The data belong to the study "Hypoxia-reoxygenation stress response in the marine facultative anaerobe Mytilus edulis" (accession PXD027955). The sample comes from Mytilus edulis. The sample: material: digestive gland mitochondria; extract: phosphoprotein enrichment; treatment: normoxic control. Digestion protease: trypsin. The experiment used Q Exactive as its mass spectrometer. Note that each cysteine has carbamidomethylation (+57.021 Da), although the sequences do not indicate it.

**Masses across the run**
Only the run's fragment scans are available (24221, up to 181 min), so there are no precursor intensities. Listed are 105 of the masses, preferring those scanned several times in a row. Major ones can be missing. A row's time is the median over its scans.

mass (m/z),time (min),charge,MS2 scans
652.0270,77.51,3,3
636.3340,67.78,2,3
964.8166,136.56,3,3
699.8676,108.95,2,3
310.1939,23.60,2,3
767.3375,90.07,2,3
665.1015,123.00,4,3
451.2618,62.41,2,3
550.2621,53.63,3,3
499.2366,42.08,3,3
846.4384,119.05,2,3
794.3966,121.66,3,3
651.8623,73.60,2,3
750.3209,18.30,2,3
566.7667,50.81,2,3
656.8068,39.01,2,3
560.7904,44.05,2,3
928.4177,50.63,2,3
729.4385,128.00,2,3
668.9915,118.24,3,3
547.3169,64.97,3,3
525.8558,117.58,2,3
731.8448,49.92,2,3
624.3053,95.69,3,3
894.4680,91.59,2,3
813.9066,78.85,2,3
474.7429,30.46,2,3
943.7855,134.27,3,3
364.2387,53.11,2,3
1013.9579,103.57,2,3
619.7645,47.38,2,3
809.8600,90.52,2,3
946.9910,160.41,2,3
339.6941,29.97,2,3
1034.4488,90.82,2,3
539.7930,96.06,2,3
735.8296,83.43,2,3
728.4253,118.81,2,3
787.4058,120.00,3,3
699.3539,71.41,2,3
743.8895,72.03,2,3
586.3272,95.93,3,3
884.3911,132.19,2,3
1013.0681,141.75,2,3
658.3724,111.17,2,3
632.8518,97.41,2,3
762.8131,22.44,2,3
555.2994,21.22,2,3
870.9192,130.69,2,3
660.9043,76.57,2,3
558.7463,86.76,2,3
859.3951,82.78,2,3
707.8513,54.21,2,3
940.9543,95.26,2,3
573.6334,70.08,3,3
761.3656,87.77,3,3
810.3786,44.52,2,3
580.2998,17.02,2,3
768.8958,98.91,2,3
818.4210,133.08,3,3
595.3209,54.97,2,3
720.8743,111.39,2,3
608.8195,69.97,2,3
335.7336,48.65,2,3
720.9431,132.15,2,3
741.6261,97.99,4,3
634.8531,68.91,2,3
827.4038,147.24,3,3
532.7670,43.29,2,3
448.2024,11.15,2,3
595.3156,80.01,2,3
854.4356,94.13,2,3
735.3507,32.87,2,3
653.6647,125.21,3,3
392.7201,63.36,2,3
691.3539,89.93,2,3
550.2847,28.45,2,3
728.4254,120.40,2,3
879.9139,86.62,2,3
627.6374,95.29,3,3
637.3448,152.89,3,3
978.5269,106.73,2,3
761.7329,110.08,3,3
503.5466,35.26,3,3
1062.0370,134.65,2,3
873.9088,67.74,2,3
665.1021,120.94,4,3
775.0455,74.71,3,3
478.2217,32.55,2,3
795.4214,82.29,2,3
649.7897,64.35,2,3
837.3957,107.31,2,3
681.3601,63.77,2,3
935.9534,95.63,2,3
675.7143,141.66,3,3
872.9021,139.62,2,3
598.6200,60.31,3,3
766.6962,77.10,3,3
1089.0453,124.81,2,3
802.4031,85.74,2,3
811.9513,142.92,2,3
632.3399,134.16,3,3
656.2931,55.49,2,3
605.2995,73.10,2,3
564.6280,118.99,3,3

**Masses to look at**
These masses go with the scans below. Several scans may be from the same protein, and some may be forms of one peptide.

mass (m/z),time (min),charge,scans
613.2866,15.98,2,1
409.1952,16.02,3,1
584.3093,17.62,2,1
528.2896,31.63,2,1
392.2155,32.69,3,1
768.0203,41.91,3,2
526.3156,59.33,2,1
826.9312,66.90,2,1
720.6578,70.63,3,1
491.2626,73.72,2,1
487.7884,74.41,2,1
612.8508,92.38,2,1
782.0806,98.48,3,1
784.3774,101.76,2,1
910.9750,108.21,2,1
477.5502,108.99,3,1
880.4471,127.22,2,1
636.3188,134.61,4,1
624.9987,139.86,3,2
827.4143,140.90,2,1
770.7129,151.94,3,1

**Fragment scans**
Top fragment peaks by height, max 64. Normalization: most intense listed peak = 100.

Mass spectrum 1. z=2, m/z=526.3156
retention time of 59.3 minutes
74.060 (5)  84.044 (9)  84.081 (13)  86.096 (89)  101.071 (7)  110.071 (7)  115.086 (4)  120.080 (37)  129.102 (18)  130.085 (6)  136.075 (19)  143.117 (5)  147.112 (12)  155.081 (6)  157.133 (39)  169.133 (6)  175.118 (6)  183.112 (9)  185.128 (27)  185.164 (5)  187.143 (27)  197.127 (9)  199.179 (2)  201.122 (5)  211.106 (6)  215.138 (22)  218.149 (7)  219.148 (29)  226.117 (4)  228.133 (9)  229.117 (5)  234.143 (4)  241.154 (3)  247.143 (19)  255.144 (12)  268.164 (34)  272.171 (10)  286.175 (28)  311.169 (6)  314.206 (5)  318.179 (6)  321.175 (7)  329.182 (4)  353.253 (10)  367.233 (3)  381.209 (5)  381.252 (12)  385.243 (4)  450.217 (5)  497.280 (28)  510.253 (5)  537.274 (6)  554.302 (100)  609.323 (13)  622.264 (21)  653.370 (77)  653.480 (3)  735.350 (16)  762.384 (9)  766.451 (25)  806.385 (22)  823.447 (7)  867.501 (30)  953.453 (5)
Best candidate: ALTLVGPQPR, confident, 99%
From: SLC13A2_3_5 (MEDL_1255, A0A8S3PP97)
Fragment matches: 175.118 y1 +R, 272.171 y2 +P, 497.280 y4 +PQ, 554.302 y5 +G, 653.370 y6 +V, 766.451 y7 +L, 867.501 y8 +T, 185.128 b2 +AL, 286.175 b3 +T, 255.144 y2-NH3, 537.274 y5-NH3, 268.164 b3-H2O, 381.252 b4-H2O, 157.133 a2, 155.081 internal GP, 187.143 internal LT-CO, 197.127 internal LT-H2O, 215.138 internal LT, 226.117 internal PQ, 314.206 internal TLV, 367.233 internal LVGP, 74.060 immonium T, 84.044 immonium Q-NH3, 86.096 immonium L/I, 101.071 immonium Q

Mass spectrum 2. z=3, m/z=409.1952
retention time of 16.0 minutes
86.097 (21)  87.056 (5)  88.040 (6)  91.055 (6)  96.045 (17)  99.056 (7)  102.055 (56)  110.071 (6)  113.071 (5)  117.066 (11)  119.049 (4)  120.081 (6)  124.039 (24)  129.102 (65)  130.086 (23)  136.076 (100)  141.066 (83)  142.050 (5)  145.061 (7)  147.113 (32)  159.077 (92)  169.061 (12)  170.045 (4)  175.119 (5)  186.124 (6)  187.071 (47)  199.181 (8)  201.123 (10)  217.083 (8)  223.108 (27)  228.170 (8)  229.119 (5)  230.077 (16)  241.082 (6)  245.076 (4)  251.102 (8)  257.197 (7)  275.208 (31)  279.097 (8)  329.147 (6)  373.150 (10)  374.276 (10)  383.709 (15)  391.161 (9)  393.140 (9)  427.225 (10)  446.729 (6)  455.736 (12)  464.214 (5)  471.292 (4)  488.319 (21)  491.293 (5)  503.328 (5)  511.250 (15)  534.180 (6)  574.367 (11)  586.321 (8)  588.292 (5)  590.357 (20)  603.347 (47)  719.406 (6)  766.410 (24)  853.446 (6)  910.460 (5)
Best candidate: GEEGSYDNVKK, confident, 99%
From: SLC13A2_3_5 (MEDL_1255, A0A8S3PP97)
Fragment matches: 147.113 y1 +K, 275.208 y2 +K, 374.276 y3 +V, 488.319 y4 +N, 603.347 y5 +D, 766.410 y6 +Y, 383.709 y6++, 853.446 y7 +S, 427.225 y7++, 910.460 y8 +G, 455.736 y8++, 187.071 b2 +GE, 129.102 y1-H2O, 130.086 y1-NH3, 257.197 y2-H2O, 471.292 y4-NH3, 586.321 y5-NH3, 446.729 y8-H2O++, 511.250 y9-H2O++, 169.061 b2-H2O, 159.077 a2, 117.066 internal GS-CO, 145.061 internal GS, 223.108 internal SY-CO, 228.170 internal VK, 230.077 internal DN, 251.102 internal SY, 279.097 internal YD, 329.147 internal DNV, 393.140 internal YDN, 87.056 immonium N, 88.040 immonium D, 102.055 immonium E, 136.076 immonium Y

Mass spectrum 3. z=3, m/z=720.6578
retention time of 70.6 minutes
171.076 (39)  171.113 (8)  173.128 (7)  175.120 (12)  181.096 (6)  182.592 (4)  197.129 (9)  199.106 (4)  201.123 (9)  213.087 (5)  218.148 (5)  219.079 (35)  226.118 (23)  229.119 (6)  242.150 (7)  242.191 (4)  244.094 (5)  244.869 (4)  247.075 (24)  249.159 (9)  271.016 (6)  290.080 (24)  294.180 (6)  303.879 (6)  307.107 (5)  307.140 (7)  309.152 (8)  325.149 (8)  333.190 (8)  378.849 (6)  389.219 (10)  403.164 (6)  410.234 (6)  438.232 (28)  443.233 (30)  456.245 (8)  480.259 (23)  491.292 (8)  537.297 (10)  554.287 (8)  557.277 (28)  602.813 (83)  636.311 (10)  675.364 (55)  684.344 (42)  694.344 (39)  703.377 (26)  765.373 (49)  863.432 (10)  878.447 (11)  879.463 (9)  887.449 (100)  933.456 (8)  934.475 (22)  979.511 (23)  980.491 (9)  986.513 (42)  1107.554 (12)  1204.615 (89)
Best candidate: DMGSCEIYPQTIAHNPNGR, confident, 99%
From: Coatomer subunit beta' (MEDL_13517, A0A8S3QQF2)
Fragment matches: 175.120 y1 +R, 443.233 y4 +PNG, 557.277 y5 +N, 694.344 y6 +H, 765.373 y7 +A, 878.447 y8 +I, 979.511 y9 +T, 1107.554 y10 +Q, 554.287 y10++, 1204.615 y11 +P, 602.813 y11++, 684.344 y12++ +Y, 247.075 b2 +DM, 219.079 a2, 226.118 internal PQ, 290.080 internal CE, 403.164 internal CEI

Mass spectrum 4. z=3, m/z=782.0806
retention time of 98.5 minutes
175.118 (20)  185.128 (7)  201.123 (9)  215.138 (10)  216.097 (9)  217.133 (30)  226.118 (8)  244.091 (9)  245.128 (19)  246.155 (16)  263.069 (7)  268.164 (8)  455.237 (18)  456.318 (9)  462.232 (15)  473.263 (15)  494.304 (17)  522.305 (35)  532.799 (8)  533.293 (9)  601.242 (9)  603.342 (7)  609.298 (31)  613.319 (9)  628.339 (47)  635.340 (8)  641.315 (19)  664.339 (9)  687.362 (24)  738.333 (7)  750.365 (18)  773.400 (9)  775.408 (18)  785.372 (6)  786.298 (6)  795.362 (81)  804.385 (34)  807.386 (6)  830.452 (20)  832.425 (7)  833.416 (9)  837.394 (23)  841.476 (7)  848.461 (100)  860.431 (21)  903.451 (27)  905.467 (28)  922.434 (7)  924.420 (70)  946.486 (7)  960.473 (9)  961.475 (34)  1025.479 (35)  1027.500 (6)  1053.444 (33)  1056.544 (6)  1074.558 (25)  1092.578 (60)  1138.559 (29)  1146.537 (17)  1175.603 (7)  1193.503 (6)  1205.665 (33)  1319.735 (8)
Best candidate: AITVHPTQPFILTSSDDM(+15.99)LIK picked at isotope +1, confident, 99%
From: Coatomer subunit beta' (MEDL_13517, A0A8S3QQF2)
Fragment matches: 635.340 y5, 750.365 y6 +D, 837.394 y7 +S, 924.420 y8 +S, 1025.479 y9 +T, 1138.559 y10 +L, 185.128 b2 +AI, 522.305 b5 +TVH, 848.461 b8 +PTQ, 473.263 b9++ +P, 1092.578 b10 +F, 1205.665 b11 +I, 603.342 b11++, 456.318 y4-CH4SO, 773.400 y7-CH4SO, 860.431 y8-CH4SO, 961.475 y9-CH4SO, 268.164 b3-H2O, 830.452 b8-H2O, 1074.558 b10-H2O, 903.451 b17-H2O++, 494.304 a5, 201.123 internal TV, 215.138 internal IT, 217.133 internal PF-CO, 226.118 internal QP, 245.128 internal PF, 263.069 internal DM(+15.99)

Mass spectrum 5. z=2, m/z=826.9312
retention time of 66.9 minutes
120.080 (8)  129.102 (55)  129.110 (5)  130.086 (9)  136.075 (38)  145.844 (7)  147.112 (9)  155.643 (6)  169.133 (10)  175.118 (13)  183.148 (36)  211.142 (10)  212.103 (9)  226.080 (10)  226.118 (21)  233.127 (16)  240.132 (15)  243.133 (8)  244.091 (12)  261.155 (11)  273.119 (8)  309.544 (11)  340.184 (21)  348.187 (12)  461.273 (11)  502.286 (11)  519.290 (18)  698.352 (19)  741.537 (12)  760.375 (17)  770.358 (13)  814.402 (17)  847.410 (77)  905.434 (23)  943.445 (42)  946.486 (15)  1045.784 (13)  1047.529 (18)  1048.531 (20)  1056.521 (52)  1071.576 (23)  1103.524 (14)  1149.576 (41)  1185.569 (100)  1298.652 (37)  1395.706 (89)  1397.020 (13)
Best candidate: KEPIEIEEENGPIR, confident, 99%
From: SLC13A2_3_5 (MEDL_1255, A0A8S3PP97)
Fragment matches: 175.118 y1 +R, 814.402 y7, 943.445 y8 +E, 1056.521 y9 +I, 1185.569 y10 +E, 1298.652 y11 +I, 1395.706 y12 +P, 698.352 y12++, 240.132 b2-H2O, 340.184 internal EPI
Likely also present: ENPYTTVSPSDISNK (2+, m/z 826.39): 147.112 y1, 244.091 b2, 261.155 y2, 348.187 y3, 461.273 y4, 760.375 y7, 847.410 y8, 1047.529 y10

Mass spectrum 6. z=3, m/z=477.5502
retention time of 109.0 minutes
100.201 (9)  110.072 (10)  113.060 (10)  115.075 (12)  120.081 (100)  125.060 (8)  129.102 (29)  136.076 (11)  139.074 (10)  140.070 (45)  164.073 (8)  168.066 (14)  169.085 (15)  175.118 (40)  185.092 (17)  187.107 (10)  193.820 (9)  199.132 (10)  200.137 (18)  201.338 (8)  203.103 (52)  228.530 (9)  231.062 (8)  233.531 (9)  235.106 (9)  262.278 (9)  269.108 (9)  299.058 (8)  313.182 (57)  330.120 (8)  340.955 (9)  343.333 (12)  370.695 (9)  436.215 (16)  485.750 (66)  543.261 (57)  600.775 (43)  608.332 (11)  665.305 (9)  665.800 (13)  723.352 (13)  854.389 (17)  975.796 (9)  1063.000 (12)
Best candidate: TEDDVMDFFRR, confident, 99%
From: KMO (MEDL_57438, A0A8S3UJH0)
Fragment matches: 175.118 y1 +R, 313.182 y4++ +FFR, 370.695 y5++ +D, 436.215 y6++ +M, 485.750 y7++ +V, 543.261 y8++ +D, 600.775 y9++ +D, 665.305 y10++ +E, 608.332 y4-NH3, 723.352 y5-NH3, 854.389 y6-NH3, 203.103 a2, 231.062 internal DD, 120.081 immonium F, 665.800 y10++ iso1

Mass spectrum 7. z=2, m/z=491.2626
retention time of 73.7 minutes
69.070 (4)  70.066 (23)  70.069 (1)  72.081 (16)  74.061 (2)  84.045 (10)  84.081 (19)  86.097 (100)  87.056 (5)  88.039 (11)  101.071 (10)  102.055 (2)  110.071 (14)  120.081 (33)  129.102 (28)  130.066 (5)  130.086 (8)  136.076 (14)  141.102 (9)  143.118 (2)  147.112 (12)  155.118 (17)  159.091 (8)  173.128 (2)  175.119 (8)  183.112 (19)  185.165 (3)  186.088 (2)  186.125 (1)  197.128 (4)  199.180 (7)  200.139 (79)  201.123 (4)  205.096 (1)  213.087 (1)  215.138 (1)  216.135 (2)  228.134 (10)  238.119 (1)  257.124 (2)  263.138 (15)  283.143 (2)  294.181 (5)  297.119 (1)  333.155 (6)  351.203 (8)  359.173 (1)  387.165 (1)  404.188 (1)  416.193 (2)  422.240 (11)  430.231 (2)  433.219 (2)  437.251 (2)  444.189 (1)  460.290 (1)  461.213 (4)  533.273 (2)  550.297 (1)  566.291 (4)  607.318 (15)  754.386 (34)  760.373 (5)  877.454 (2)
Best candidate: NIFGQAGFK, confident, 99%
From: DNAJA3 (MEDL_4675, A0A8S3PYN7)
Fragment matches: 147.112 y1 +K, 294.181 y2 +F, 351.203 y3 +G, 422.240 y4 +A, 550.297 y5 +Q, 607.318 y6 +G, 754.386 y7 +F, 228.134 b2 +NI, 129.102 y1-H2O, 130.086 y1-NH3, 533.273 y5-NH3, 87.056 a1, 200.139 a2, 186.088 internal GQ, 205.096 internal FG, 257.124 internal GQA, 333.155 internal FGQ, 84.045 immonium Q-NH3, 84.081 immonium K-NH3, 86.097 immonium L/I, 101.071 immonium Q, 120.081 immonium F

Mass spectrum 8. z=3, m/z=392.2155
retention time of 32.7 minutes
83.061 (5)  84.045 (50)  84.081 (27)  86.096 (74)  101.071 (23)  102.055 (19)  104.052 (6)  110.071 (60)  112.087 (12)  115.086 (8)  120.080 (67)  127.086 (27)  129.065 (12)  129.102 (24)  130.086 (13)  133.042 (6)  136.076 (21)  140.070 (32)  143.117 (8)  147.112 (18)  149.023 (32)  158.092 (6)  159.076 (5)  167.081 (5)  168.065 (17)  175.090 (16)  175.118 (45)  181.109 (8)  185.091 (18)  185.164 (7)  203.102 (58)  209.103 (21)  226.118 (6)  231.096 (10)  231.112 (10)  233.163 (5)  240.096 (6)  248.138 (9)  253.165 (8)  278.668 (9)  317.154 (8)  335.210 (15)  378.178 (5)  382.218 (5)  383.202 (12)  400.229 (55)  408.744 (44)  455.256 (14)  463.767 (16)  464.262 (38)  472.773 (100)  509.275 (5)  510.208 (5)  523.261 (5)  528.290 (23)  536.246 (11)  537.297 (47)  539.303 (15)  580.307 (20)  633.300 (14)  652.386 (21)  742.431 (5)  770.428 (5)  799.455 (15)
Best candidate: TEQFLRPQR, confident, 99%
From: Coatomer subunit beta' (MEDL_13517, A0A8S3QQF2)
Fragment matches: 175.118 y1 +R, 400.229 y3 +PQ, 278.668 y4++ +R, 335.210 y5++ +L, 408.744 y6++ +F, 472.773 y7++ +Q, 537.297 y8++ +E, 231.096 b2 +TE, 158.092 y1-NH3, 382.218 y3-H2O, 383.202 y3-NH3, 539.303 y4-NH3, 652.386 y5-NH3, 799.455 y6-NH3, 464.262 y7-NH3++, 528.290 y8-H2O++, 203.102 a2, 226.118 internal PQ, 84.045 immonium E-H2O, 86.096 immonium L/I, 101.071 immonium Q, 102.055 immonium E, 112.087 immonium R-NH3, 120.080 immonium F

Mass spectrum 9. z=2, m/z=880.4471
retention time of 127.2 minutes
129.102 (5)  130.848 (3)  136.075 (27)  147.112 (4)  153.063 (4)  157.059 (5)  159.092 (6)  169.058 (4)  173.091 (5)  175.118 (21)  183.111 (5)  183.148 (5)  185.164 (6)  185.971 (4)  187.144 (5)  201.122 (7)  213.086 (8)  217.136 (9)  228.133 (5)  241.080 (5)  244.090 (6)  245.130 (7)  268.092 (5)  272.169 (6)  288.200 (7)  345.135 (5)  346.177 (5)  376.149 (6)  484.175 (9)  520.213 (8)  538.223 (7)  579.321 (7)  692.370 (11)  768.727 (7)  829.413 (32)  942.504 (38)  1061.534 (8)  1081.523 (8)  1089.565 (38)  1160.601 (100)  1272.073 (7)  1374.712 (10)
Best candidate: SGQNNVAFLSYFSLGR, fairly confident, 90%
From: Coatomer subunit beta' (MEDL_13517, A0A8S3QQF2)
Fragment matches: 175.118 y1 +R, 579.321 y5, 829.413 y7 +SY, 942.504 y8 +L, 1089.565 y9 +F, 1160.601 y10 +A, 484.175 b5-NH3, 183.111 internal LS-H2O, 201.122 internal LS, 136.075 immonium Y

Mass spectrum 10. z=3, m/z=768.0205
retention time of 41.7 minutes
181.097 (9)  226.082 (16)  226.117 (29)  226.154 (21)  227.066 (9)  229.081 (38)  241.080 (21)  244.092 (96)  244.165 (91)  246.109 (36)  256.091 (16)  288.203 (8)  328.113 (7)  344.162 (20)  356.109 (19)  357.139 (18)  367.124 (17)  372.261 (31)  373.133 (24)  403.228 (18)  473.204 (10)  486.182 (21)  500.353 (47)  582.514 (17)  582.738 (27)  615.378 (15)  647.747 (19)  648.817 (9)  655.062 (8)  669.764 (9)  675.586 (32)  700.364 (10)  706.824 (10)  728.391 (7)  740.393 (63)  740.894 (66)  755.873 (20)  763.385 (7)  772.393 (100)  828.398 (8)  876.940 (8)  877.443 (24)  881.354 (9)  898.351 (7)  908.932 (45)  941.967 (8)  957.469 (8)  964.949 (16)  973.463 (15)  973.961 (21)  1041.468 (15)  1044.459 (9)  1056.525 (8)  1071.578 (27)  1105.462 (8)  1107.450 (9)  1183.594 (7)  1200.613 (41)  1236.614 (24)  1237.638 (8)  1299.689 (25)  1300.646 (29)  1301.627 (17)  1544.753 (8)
Best candidate: (+42.01)-ADQEGSEPM(+15.99)VEQDNVDKKPK, confident, 99%
From: Amino acid transporter (MEDL_66542, A0A8S3VD63)
Fragment matches: 244.165 y2 +PK, 372.261 y3 +K, 500.353 y4 +K, 615.378 y5 +D, 1071.578 y9, 1200.613 y10 +E, 1299.689 y11 +V, 772.393 y13++ +PM(+15.99), 908.932 y16++ +GSE, 973.463 y17++ +E, 229.081 b2 +(+42.01)-AD, 357.139 b3 +Q, 486.182 b4 +E, 226.154 y2-H2O, 1183.594 y10-NH3, 740.393 y13-CH4SO++, 763.385 y13-H2O++, 828.398 y14-NH3++, 876.940 y16-CH4SO++, 964.949 y17-NH3++, 344.162 internal PM(+15.99)V, 373.133 internal DQE, 473.204 internal EPM(+15.99)V, 740.894 y13-CH4SO++ iso1, 973.961 y17++ iso1

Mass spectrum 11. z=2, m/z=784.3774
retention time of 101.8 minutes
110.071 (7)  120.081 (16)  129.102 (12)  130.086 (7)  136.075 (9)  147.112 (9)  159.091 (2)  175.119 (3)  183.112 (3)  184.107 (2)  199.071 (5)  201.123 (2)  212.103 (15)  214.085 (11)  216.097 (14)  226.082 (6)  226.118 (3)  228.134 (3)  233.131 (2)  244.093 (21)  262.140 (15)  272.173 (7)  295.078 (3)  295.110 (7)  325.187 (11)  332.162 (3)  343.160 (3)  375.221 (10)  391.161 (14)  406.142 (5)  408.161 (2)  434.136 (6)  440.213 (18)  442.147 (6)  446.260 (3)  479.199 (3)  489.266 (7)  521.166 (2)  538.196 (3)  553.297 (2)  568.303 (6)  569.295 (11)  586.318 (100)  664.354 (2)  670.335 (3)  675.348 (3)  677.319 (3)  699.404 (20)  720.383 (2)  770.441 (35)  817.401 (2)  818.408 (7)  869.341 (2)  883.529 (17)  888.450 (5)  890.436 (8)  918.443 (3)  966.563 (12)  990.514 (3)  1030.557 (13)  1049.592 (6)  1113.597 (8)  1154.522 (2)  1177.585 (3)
Best candidate: NEFM(+15.99)M(+15.99)IALPNLDK, confident, 99%
From: KMO (MEDL_57438, A0A8S3UJH0)
Fragment matches: 147.112 y1 +K, 262.140 y2 +D, 375.221 y3 +L, 489.266 y4 +N, 586.318 y5 +P, 699.404 y6 +L, 770.441 y7 +A, 883.529 y8 +I, 1030.557 y9 +M(+15.99), 1177.585 y10 +M(+15.99), 244.093 b2 +NE, 391.161 b3 +F, 538.196 b4 +M(+15.99), 869.341 b7 +M(+15.99)IA, 129.102 y1-H2O, 130.086 y1-NH3, 568.303 y5-H2O, 569.295 y5-NH3, 966.563 y9-CH4SO, 1113.597 y10-CH4SO, 226.082 b2-H2O, 521.166 b4-NH3, 918.443 b8-CH4SO, 216.097 a2, 184.107 internal PN-CO, 212.103 internal PN, 228.134 internal NL, 295.078 internal M(+15.99)M(+15.99), 295.110 internal FM(+15.99), 325.187 internal LPN, 332.162 internal M(+15.99)IA, 343.160 internal NLD, 408.161 internal M(+15.99)M(+15.99)I, 440.213 internal PNLD, 442.147 internal FM(+15.99)M(+15.99), 479.199 internal M(+15.99)M(+15.99)IA, 120.081 immonium F

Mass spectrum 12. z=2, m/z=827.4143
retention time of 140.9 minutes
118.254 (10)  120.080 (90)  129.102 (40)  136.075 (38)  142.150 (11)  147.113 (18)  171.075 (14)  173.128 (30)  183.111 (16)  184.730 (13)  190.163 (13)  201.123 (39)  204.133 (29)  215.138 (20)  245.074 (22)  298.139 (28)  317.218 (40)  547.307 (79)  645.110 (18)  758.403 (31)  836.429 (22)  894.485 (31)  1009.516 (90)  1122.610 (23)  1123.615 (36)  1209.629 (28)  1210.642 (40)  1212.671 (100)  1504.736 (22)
Best candidate: LSDESLDSFLTELGK, confident, 99%
From: Protein FAM91A1 (MEDL_24876, A0A8S3RWP4)
Fragment matches: 147.113 y1 +K, 204.133 y2 +G, 317.218 y3 +L, 547.307 y5 +TE, 894.485 y8 +SFL, 1009.516 y9 +D, 1122.610 y10 +L, 1209.629 y11 +S, 201.123 b2 +LS, 129.102 y1-H2O, 183.111 b2-H2O, 298.139 b3-H2O, 173.128 a2, 215.138 internal LT, 245.074 internal DE, 120.080 immonium F, 1210.642 y11 iso1

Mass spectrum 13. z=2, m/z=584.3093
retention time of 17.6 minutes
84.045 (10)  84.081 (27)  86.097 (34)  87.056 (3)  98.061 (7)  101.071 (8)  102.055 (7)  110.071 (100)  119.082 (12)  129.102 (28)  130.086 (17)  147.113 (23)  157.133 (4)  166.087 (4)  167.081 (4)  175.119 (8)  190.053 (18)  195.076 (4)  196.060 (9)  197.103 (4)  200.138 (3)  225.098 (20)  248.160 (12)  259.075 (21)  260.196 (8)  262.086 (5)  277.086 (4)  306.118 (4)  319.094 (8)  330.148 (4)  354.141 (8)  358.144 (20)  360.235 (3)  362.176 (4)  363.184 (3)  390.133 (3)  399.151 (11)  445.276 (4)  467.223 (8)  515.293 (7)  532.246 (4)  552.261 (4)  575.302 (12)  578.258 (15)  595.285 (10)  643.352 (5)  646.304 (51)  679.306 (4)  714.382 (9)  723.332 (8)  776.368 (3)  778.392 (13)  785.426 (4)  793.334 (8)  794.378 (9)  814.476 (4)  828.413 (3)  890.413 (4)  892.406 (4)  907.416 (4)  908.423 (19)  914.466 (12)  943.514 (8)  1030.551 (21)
Best candidate: HSEIQQANIK, confident, 99%
From: Coatomer subunit beta' (MEDL_13517, A0A8S3QQF2)
Fragment matches: 147.113 y1 +K, 260.196 y2 +I, 445.276 y4 +AN, 814.476 y7 +IQQ, 943.514 y8 +E, 1030.551 y9 +S, 225.098 b2 +HS, 354.141 b3 +E, 467.223 b4 +I, 595.285 b5 +Q, 723.332 b6 +Q, 362.176 b6++, 794.378 b7 +A, 908.423 b8 +N, 129.102 y1-H2O, 130.086 y1-NH3, 578.258 b5-NH3, 776.368 b7-H2O, 890.413 b8-H2O, 197.103 a2, 575.302 precursor-H2O++, 84.045 immonium E-H2O, 84.081 immonium K-NH3, 86.097 immonium L/I, 87.056 immonium N, 101.071 immonium Q, 102.055 immonium E, 110.071 immonium H

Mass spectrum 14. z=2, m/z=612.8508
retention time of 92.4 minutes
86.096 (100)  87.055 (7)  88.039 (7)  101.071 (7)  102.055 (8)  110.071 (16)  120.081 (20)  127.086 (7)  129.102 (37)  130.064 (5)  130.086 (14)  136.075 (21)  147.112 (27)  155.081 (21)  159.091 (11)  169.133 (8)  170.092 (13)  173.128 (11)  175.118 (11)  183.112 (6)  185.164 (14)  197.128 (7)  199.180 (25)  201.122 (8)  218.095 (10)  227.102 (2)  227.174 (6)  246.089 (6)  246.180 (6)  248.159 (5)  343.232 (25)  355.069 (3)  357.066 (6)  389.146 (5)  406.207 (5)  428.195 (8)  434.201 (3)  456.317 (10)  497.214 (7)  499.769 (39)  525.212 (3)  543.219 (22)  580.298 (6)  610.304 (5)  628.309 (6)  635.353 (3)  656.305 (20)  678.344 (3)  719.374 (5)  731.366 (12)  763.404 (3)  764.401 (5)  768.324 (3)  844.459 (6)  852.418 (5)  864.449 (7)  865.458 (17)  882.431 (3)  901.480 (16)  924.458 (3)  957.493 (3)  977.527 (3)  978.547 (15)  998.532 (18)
Best candidate: LIPGICDIPVK, fairly confident, 90%
From: Metalloendopeptidase (MEDL_18054, A0A8S3R2X0)
Fragment matches: 147.112 y1 +K, 246.180 y2 +V, 343.232 y3 +P, 456.317 y4 +I, 731.366 y6 +CD, 844.459 y7 +I, 901.480 y8 +G, 998.532 y9 +P, 499.769 y9++, 227.174 b2 +LI, 129.102 y1-H2O, 130.086 y1-NH3, 199.180 a2, 127.086 internal PG-CO, 155.081 internal PG, 169.133 internal PV-CO, 197.128 internal PV, 389.146 internal ICD, 428.195 internal PGIC, 543.219 internal PGICD, 656.305 internal PGICDI, 86.096 immonium L/I, 88.039 immonium D

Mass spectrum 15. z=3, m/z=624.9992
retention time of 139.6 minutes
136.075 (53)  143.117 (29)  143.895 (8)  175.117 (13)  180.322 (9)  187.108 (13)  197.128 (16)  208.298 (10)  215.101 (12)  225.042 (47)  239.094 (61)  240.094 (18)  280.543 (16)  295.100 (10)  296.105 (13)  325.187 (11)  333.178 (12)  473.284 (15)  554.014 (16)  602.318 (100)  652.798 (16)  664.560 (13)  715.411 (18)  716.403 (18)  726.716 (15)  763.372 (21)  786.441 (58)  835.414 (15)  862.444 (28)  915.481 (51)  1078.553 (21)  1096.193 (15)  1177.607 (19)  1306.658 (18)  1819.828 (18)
Best candidate: GISNPVQVYEAIENLAR, confident, 99%
From: Alkylglycerone-phosphate synthase (MEDL_44639, A0A8S3TNK3)
Fragment matches: 175.117 y1 +R, 473.284 y4 +NLA, 602.318 y5 +E, 715.411 y6 +I, 786.441 y7 +A, 915.481 y8 +E, 1078.553 y9 +Y, 1177.607 y10 +V, 143.117 a2, 197.128 internal PV, 325.187 internal PVQ, 136.075 immonium Y

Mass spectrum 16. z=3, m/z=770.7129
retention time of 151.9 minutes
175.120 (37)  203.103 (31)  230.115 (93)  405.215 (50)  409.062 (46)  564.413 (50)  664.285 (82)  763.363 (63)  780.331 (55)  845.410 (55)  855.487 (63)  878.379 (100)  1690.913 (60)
Best candidate: QIQFVNDIVDFLDVGSDETR, fairly confident, 90%
From: COL6A (MEDL_55952, A0A8S3URJ1)
Fragment matches: 175.120 y1 +R, 405.215 y3 +ET, 664.285 y6 +GSD, 763.363 y7 +V, 878.379 y8 +D, 845.410 b7

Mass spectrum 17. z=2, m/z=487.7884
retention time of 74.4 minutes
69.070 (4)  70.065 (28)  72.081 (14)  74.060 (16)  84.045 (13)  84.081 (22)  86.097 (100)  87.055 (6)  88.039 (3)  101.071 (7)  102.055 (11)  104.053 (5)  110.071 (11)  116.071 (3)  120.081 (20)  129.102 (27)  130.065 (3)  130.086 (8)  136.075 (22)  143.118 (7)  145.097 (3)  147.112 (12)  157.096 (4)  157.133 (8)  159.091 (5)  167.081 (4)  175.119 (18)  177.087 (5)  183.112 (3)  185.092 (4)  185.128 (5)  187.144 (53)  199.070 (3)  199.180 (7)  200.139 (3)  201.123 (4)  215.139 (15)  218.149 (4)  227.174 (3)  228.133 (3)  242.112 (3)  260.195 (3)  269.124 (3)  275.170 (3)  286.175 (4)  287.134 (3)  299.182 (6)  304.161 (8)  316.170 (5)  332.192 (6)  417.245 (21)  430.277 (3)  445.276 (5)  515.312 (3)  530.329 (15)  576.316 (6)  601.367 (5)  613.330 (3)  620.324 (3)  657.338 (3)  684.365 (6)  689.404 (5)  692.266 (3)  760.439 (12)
Best candidate: TLALMLNAK, confident, 99%
From: Amino acid transporter (MEDL_66542, A0A8S3VD63)
Fragment matches: 147.112 y1 +K, 218.149 y2 +A, 332.192 y3 +N, 445.276 y4 +L, 576.316 y5 +M, 689.404 y6 +L, 760.439 y7 +A, 215.139 b2 +TL, 286.175 b3 +A, 129.102 y1-H2O, 130.086 y1-NH3, 200.139 y2-H2O, 201.123 y2-NH3, 74.060 a1, 187.144 a2, 157.133 internal LA-CO, 185.128 internal LA, 228.133 internal LN, 316.170 internal ALM, 84.081 immonium K-NH3, 86.097 immonium L/I, 87.055 immonium N, 104.053 immonium M

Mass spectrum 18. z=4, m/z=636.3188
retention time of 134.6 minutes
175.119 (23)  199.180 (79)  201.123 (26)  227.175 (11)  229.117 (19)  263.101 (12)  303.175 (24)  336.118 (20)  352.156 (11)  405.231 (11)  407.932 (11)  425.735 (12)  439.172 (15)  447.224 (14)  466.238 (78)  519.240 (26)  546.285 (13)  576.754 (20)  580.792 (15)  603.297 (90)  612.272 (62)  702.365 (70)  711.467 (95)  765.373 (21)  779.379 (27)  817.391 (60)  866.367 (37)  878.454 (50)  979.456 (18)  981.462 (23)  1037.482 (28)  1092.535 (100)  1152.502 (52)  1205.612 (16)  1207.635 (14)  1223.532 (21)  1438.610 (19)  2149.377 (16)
Best candidate: unknown

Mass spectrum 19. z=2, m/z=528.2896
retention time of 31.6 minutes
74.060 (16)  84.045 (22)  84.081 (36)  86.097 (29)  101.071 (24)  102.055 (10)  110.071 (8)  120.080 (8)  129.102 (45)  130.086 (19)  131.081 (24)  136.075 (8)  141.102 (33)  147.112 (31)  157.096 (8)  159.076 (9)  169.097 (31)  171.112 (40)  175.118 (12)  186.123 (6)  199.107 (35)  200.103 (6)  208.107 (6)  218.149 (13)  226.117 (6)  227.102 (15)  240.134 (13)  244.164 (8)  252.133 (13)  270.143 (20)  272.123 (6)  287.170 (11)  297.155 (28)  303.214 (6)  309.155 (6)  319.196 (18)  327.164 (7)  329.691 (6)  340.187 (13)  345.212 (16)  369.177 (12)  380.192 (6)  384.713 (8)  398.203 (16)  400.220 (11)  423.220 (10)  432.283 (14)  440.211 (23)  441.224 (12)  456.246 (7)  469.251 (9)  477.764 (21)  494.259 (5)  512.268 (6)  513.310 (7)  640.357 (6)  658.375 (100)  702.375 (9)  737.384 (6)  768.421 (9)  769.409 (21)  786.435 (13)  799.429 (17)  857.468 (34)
Best candidate: TPAQPELTAK, confident, 99%
From: Alkylglycerone-phosphate synthase (MEDL_44639, A0A8S3TNK3)
Fragment matches: 147.112 y1 +K, 218.149 y2 +A, 319.196 y3 +T, 432.283 y4 +L, 658.375 y6 +PE, 329.691 y6++, 786.435 y7 +Q, 857.468 y8 +A, 477.764 y9++ +P, 199.107 b2 +TP, 270.143 b3 +A, 398.203 b4 +Q, 737.384 b7 +PEL, 129.102 y1-H2O, 130.086 y1-NH3, 640.357 y6-H2O, 768.421 y7-H2O, 769.409 y7-NH3, 384.713 y7-H2O++, 469.251 y9-NH3++, 252.133 b3-H2O, 380.192 b4-H2O, 74.060 a1, 171.112 a2, 141.102 internal PA-CO, 169.097 internal PA, 200.103 internal AQ, 226.117 internal QP, 227.102 internal PE, 297.155 internal PAQ, 340.187 internal PEL, 512.268 internal PELTA, 84.045 immonium E-H2O, 84.081 immonium K-NH3, 86.097 immonium L/I, 101.071 immonium Q, 102.055 immonium E

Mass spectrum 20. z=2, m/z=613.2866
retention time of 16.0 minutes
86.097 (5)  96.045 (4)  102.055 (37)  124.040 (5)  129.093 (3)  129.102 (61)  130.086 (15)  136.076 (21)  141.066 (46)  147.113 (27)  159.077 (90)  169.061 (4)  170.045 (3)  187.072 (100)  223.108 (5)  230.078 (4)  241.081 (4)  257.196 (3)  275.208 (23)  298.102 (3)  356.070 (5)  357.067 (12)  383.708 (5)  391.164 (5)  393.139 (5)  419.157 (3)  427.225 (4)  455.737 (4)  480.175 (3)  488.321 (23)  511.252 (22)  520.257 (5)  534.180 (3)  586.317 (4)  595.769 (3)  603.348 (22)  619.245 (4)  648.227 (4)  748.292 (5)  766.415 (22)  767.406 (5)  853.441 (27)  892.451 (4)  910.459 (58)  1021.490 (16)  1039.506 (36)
Same neutral mass as scan 2, in a different charge state and at about the same time. Shared peaks include scan 2's y4, y5, y6, y6++, y7, y7++, y8 and y8++.
Best candidate: GEEGSYDNVKK, confident, 99%
From: SLC13A2_3_5 (MEDL_1255, A0A8S3PP97)
Fragment matches: 147.113 y1 +K, 275.208 y2 +K, 488.321 y4 +NV, 603.348 y5 +D, 766.415 y6 +Y, 383.708 y6++, 853.441 y7 +S, 427.225 y7++, 910.459 y8 +G, 455.737 y8++, 1039.506 y9 +E, 520.257 y9++, 187.072 b2 +GE, 129.102 y1-H2O, 130.086 y1-NH3, 257.196 y2-H2O, 586.317 y5-NH3, 892.451 y8-H2O, 1021.490 y9-H2O, 511.252 y9-H2O++, 169.061 b2-H2O, 298.102 b3-H2O, 159.077 a2, 230.078 internal DN, 393.139 internal YDN, 480.175 internal SYDN, 102.055 immonium E, 136.076 immonium Y

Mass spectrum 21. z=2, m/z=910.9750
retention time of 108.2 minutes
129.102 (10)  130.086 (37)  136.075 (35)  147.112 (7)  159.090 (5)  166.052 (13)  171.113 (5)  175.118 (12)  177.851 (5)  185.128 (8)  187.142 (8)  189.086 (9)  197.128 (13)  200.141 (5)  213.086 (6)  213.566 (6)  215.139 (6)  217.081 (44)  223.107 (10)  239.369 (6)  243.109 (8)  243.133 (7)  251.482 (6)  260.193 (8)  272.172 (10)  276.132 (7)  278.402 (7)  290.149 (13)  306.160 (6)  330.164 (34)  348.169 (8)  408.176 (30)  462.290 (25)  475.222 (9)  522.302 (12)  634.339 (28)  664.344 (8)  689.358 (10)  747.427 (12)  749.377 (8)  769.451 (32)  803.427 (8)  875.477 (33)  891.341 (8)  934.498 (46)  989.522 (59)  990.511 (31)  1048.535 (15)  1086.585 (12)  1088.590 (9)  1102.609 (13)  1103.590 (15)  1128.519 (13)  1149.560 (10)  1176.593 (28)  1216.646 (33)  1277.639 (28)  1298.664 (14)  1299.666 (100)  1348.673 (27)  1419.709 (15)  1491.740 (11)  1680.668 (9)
Best candidate: SEIFQNLNGALGDTTLK, confident, 99%
From: procollagen-lysine 5-dioxygenase (MEDL_38229, A0A8S3T3L8)
Fragment matches: 147.112 y1 +K, 260.193 y2 +L, 462.290 y4 +TT, 634.339 y6 +GD, 747.427 y7 +L, 875.477 y9 +GA, 989.522 y10 +N, 1102.609 y11 +L, 1216.646 y12 +N, 217.081 b2 +SE, 330.164 b3 +I, 129.102 y1-H2O, 130.086 y1-NH3, 664.344 y13-NH3++, 189.086 a2, 243.109 internal NGA

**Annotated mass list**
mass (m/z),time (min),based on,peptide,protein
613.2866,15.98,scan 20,GEEGSYDNVKK,SLC13A2_3_5 (A0A8S3PP97)
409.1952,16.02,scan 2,GEEGSYDNVKK,SLC13A2_3_5 (A0A8S3PP97)
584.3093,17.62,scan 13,HSEIQQANIK,Coatomer subunit beta' (A0A8S3QQF2)
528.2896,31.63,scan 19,TPAQPELTAK,Alkylglycerone-phosphate synthase (A0A8S3TNK3)
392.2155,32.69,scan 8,TEQFLRPQR,Coatomer subunit beta' (A0A8S3QQF2)
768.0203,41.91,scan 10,(+42.01)-ADQEGSEPM(+15.99)VEQDNVDKKPK,Amino acid transporter (A0A8S3VD63)
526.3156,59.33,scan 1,ALTLVGPQPR,SLC13A2_3_5 (A0A8S3PP97)
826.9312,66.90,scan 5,KEPIEIEEENGPIR,SLC13A2_3_5 (A0A8S3PP97)
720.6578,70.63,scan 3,DMGSCEIYPQTIAHNPNGR,Coatomer subunit beta' (A0A8S3QQF2)
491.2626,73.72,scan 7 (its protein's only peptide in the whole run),NIFGQAGFK,DNAJA3 (A0A8S3PYN7) (rests on one peptide)
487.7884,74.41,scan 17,TLALMLNAK,Amino acid transporter (A0A8S3VD63)
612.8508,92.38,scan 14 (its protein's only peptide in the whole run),LIPGICDIPVK,Metalloendopeptidase (A0A8S3R2X0) (rests on one peptide)
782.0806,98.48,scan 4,AITVHPTQPFILTSSDDM(+15.99)LIK picked at isotope +1,Coatomer subunit beta' (A0A8S3QQF2)
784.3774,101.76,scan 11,NEFM(+15.99)M(+15.99)IALPNLDK,KMO (A0A8S3UJH0)
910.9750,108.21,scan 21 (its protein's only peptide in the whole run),SEIFQNLNGALGDTTLK,procollagen-lysine 5-dioxygenase (A0A8S3T3L8) (rests on one peptide)
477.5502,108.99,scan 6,TEDDVMDFFRR,KMO (A0A8S3UJH0)
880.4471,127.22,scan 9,SGQNNVAFLSYFSLGR,Coatomer subunit beta' (A0A8S3QQF2)
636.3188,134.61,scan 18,unknown,-
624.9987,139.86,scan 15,GISNPVQVYEAIENLAR,Alkylglycerone-phosphate synthase (A0A8S3TNK3)
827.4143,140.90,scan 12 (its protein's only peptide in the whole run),LSDESLDSFLTELGK,Protein FAM91A1 (A0A8S3RWP4) (rests on one peptide)
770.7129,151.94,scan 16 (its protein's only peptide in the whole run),QIQFVNDIVDFLDVGSDETR,COL6A (A0A8S3URJ1) (rests on one peptide)

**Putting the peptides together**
- Scans 1, 2, 5 and 20: 3 peptides of SLC13A2_3_5 (MEDL_1255, A0A8S3PP97). These scans cover residues 116-125, 220-233 and 328-338 of its 643 residues.
- Scans 3, 4, 8, 9 and 13: 5 peptides of Coatomer subunit beta' (MEDL_13517, A0A8S3QQF2). These scans cover residues 104-124, 280-289, 308-326, 685-700 and 770-778 of its 916 residues.
- Scans 6 and 11: 2 peptides of KMO (MEDL_57438, A0A8S3UJH0). These scans cover residues 207-219 and 237-247 of its 385 residues.
- Scans 10 and 17: 2 peptides of Amino acid transporter (MEDL_66542, A0A8S3VD63). These scans cover residues 2-21 and 227-235 of its 588 residues.
- Scans 15 and 19: 2 peptides of Alkylglycerone-phosphate synthase (MEDL_44639, A0A8S3TNK3). These scans cover residues 104-113 and 547-563 of its 626 residues.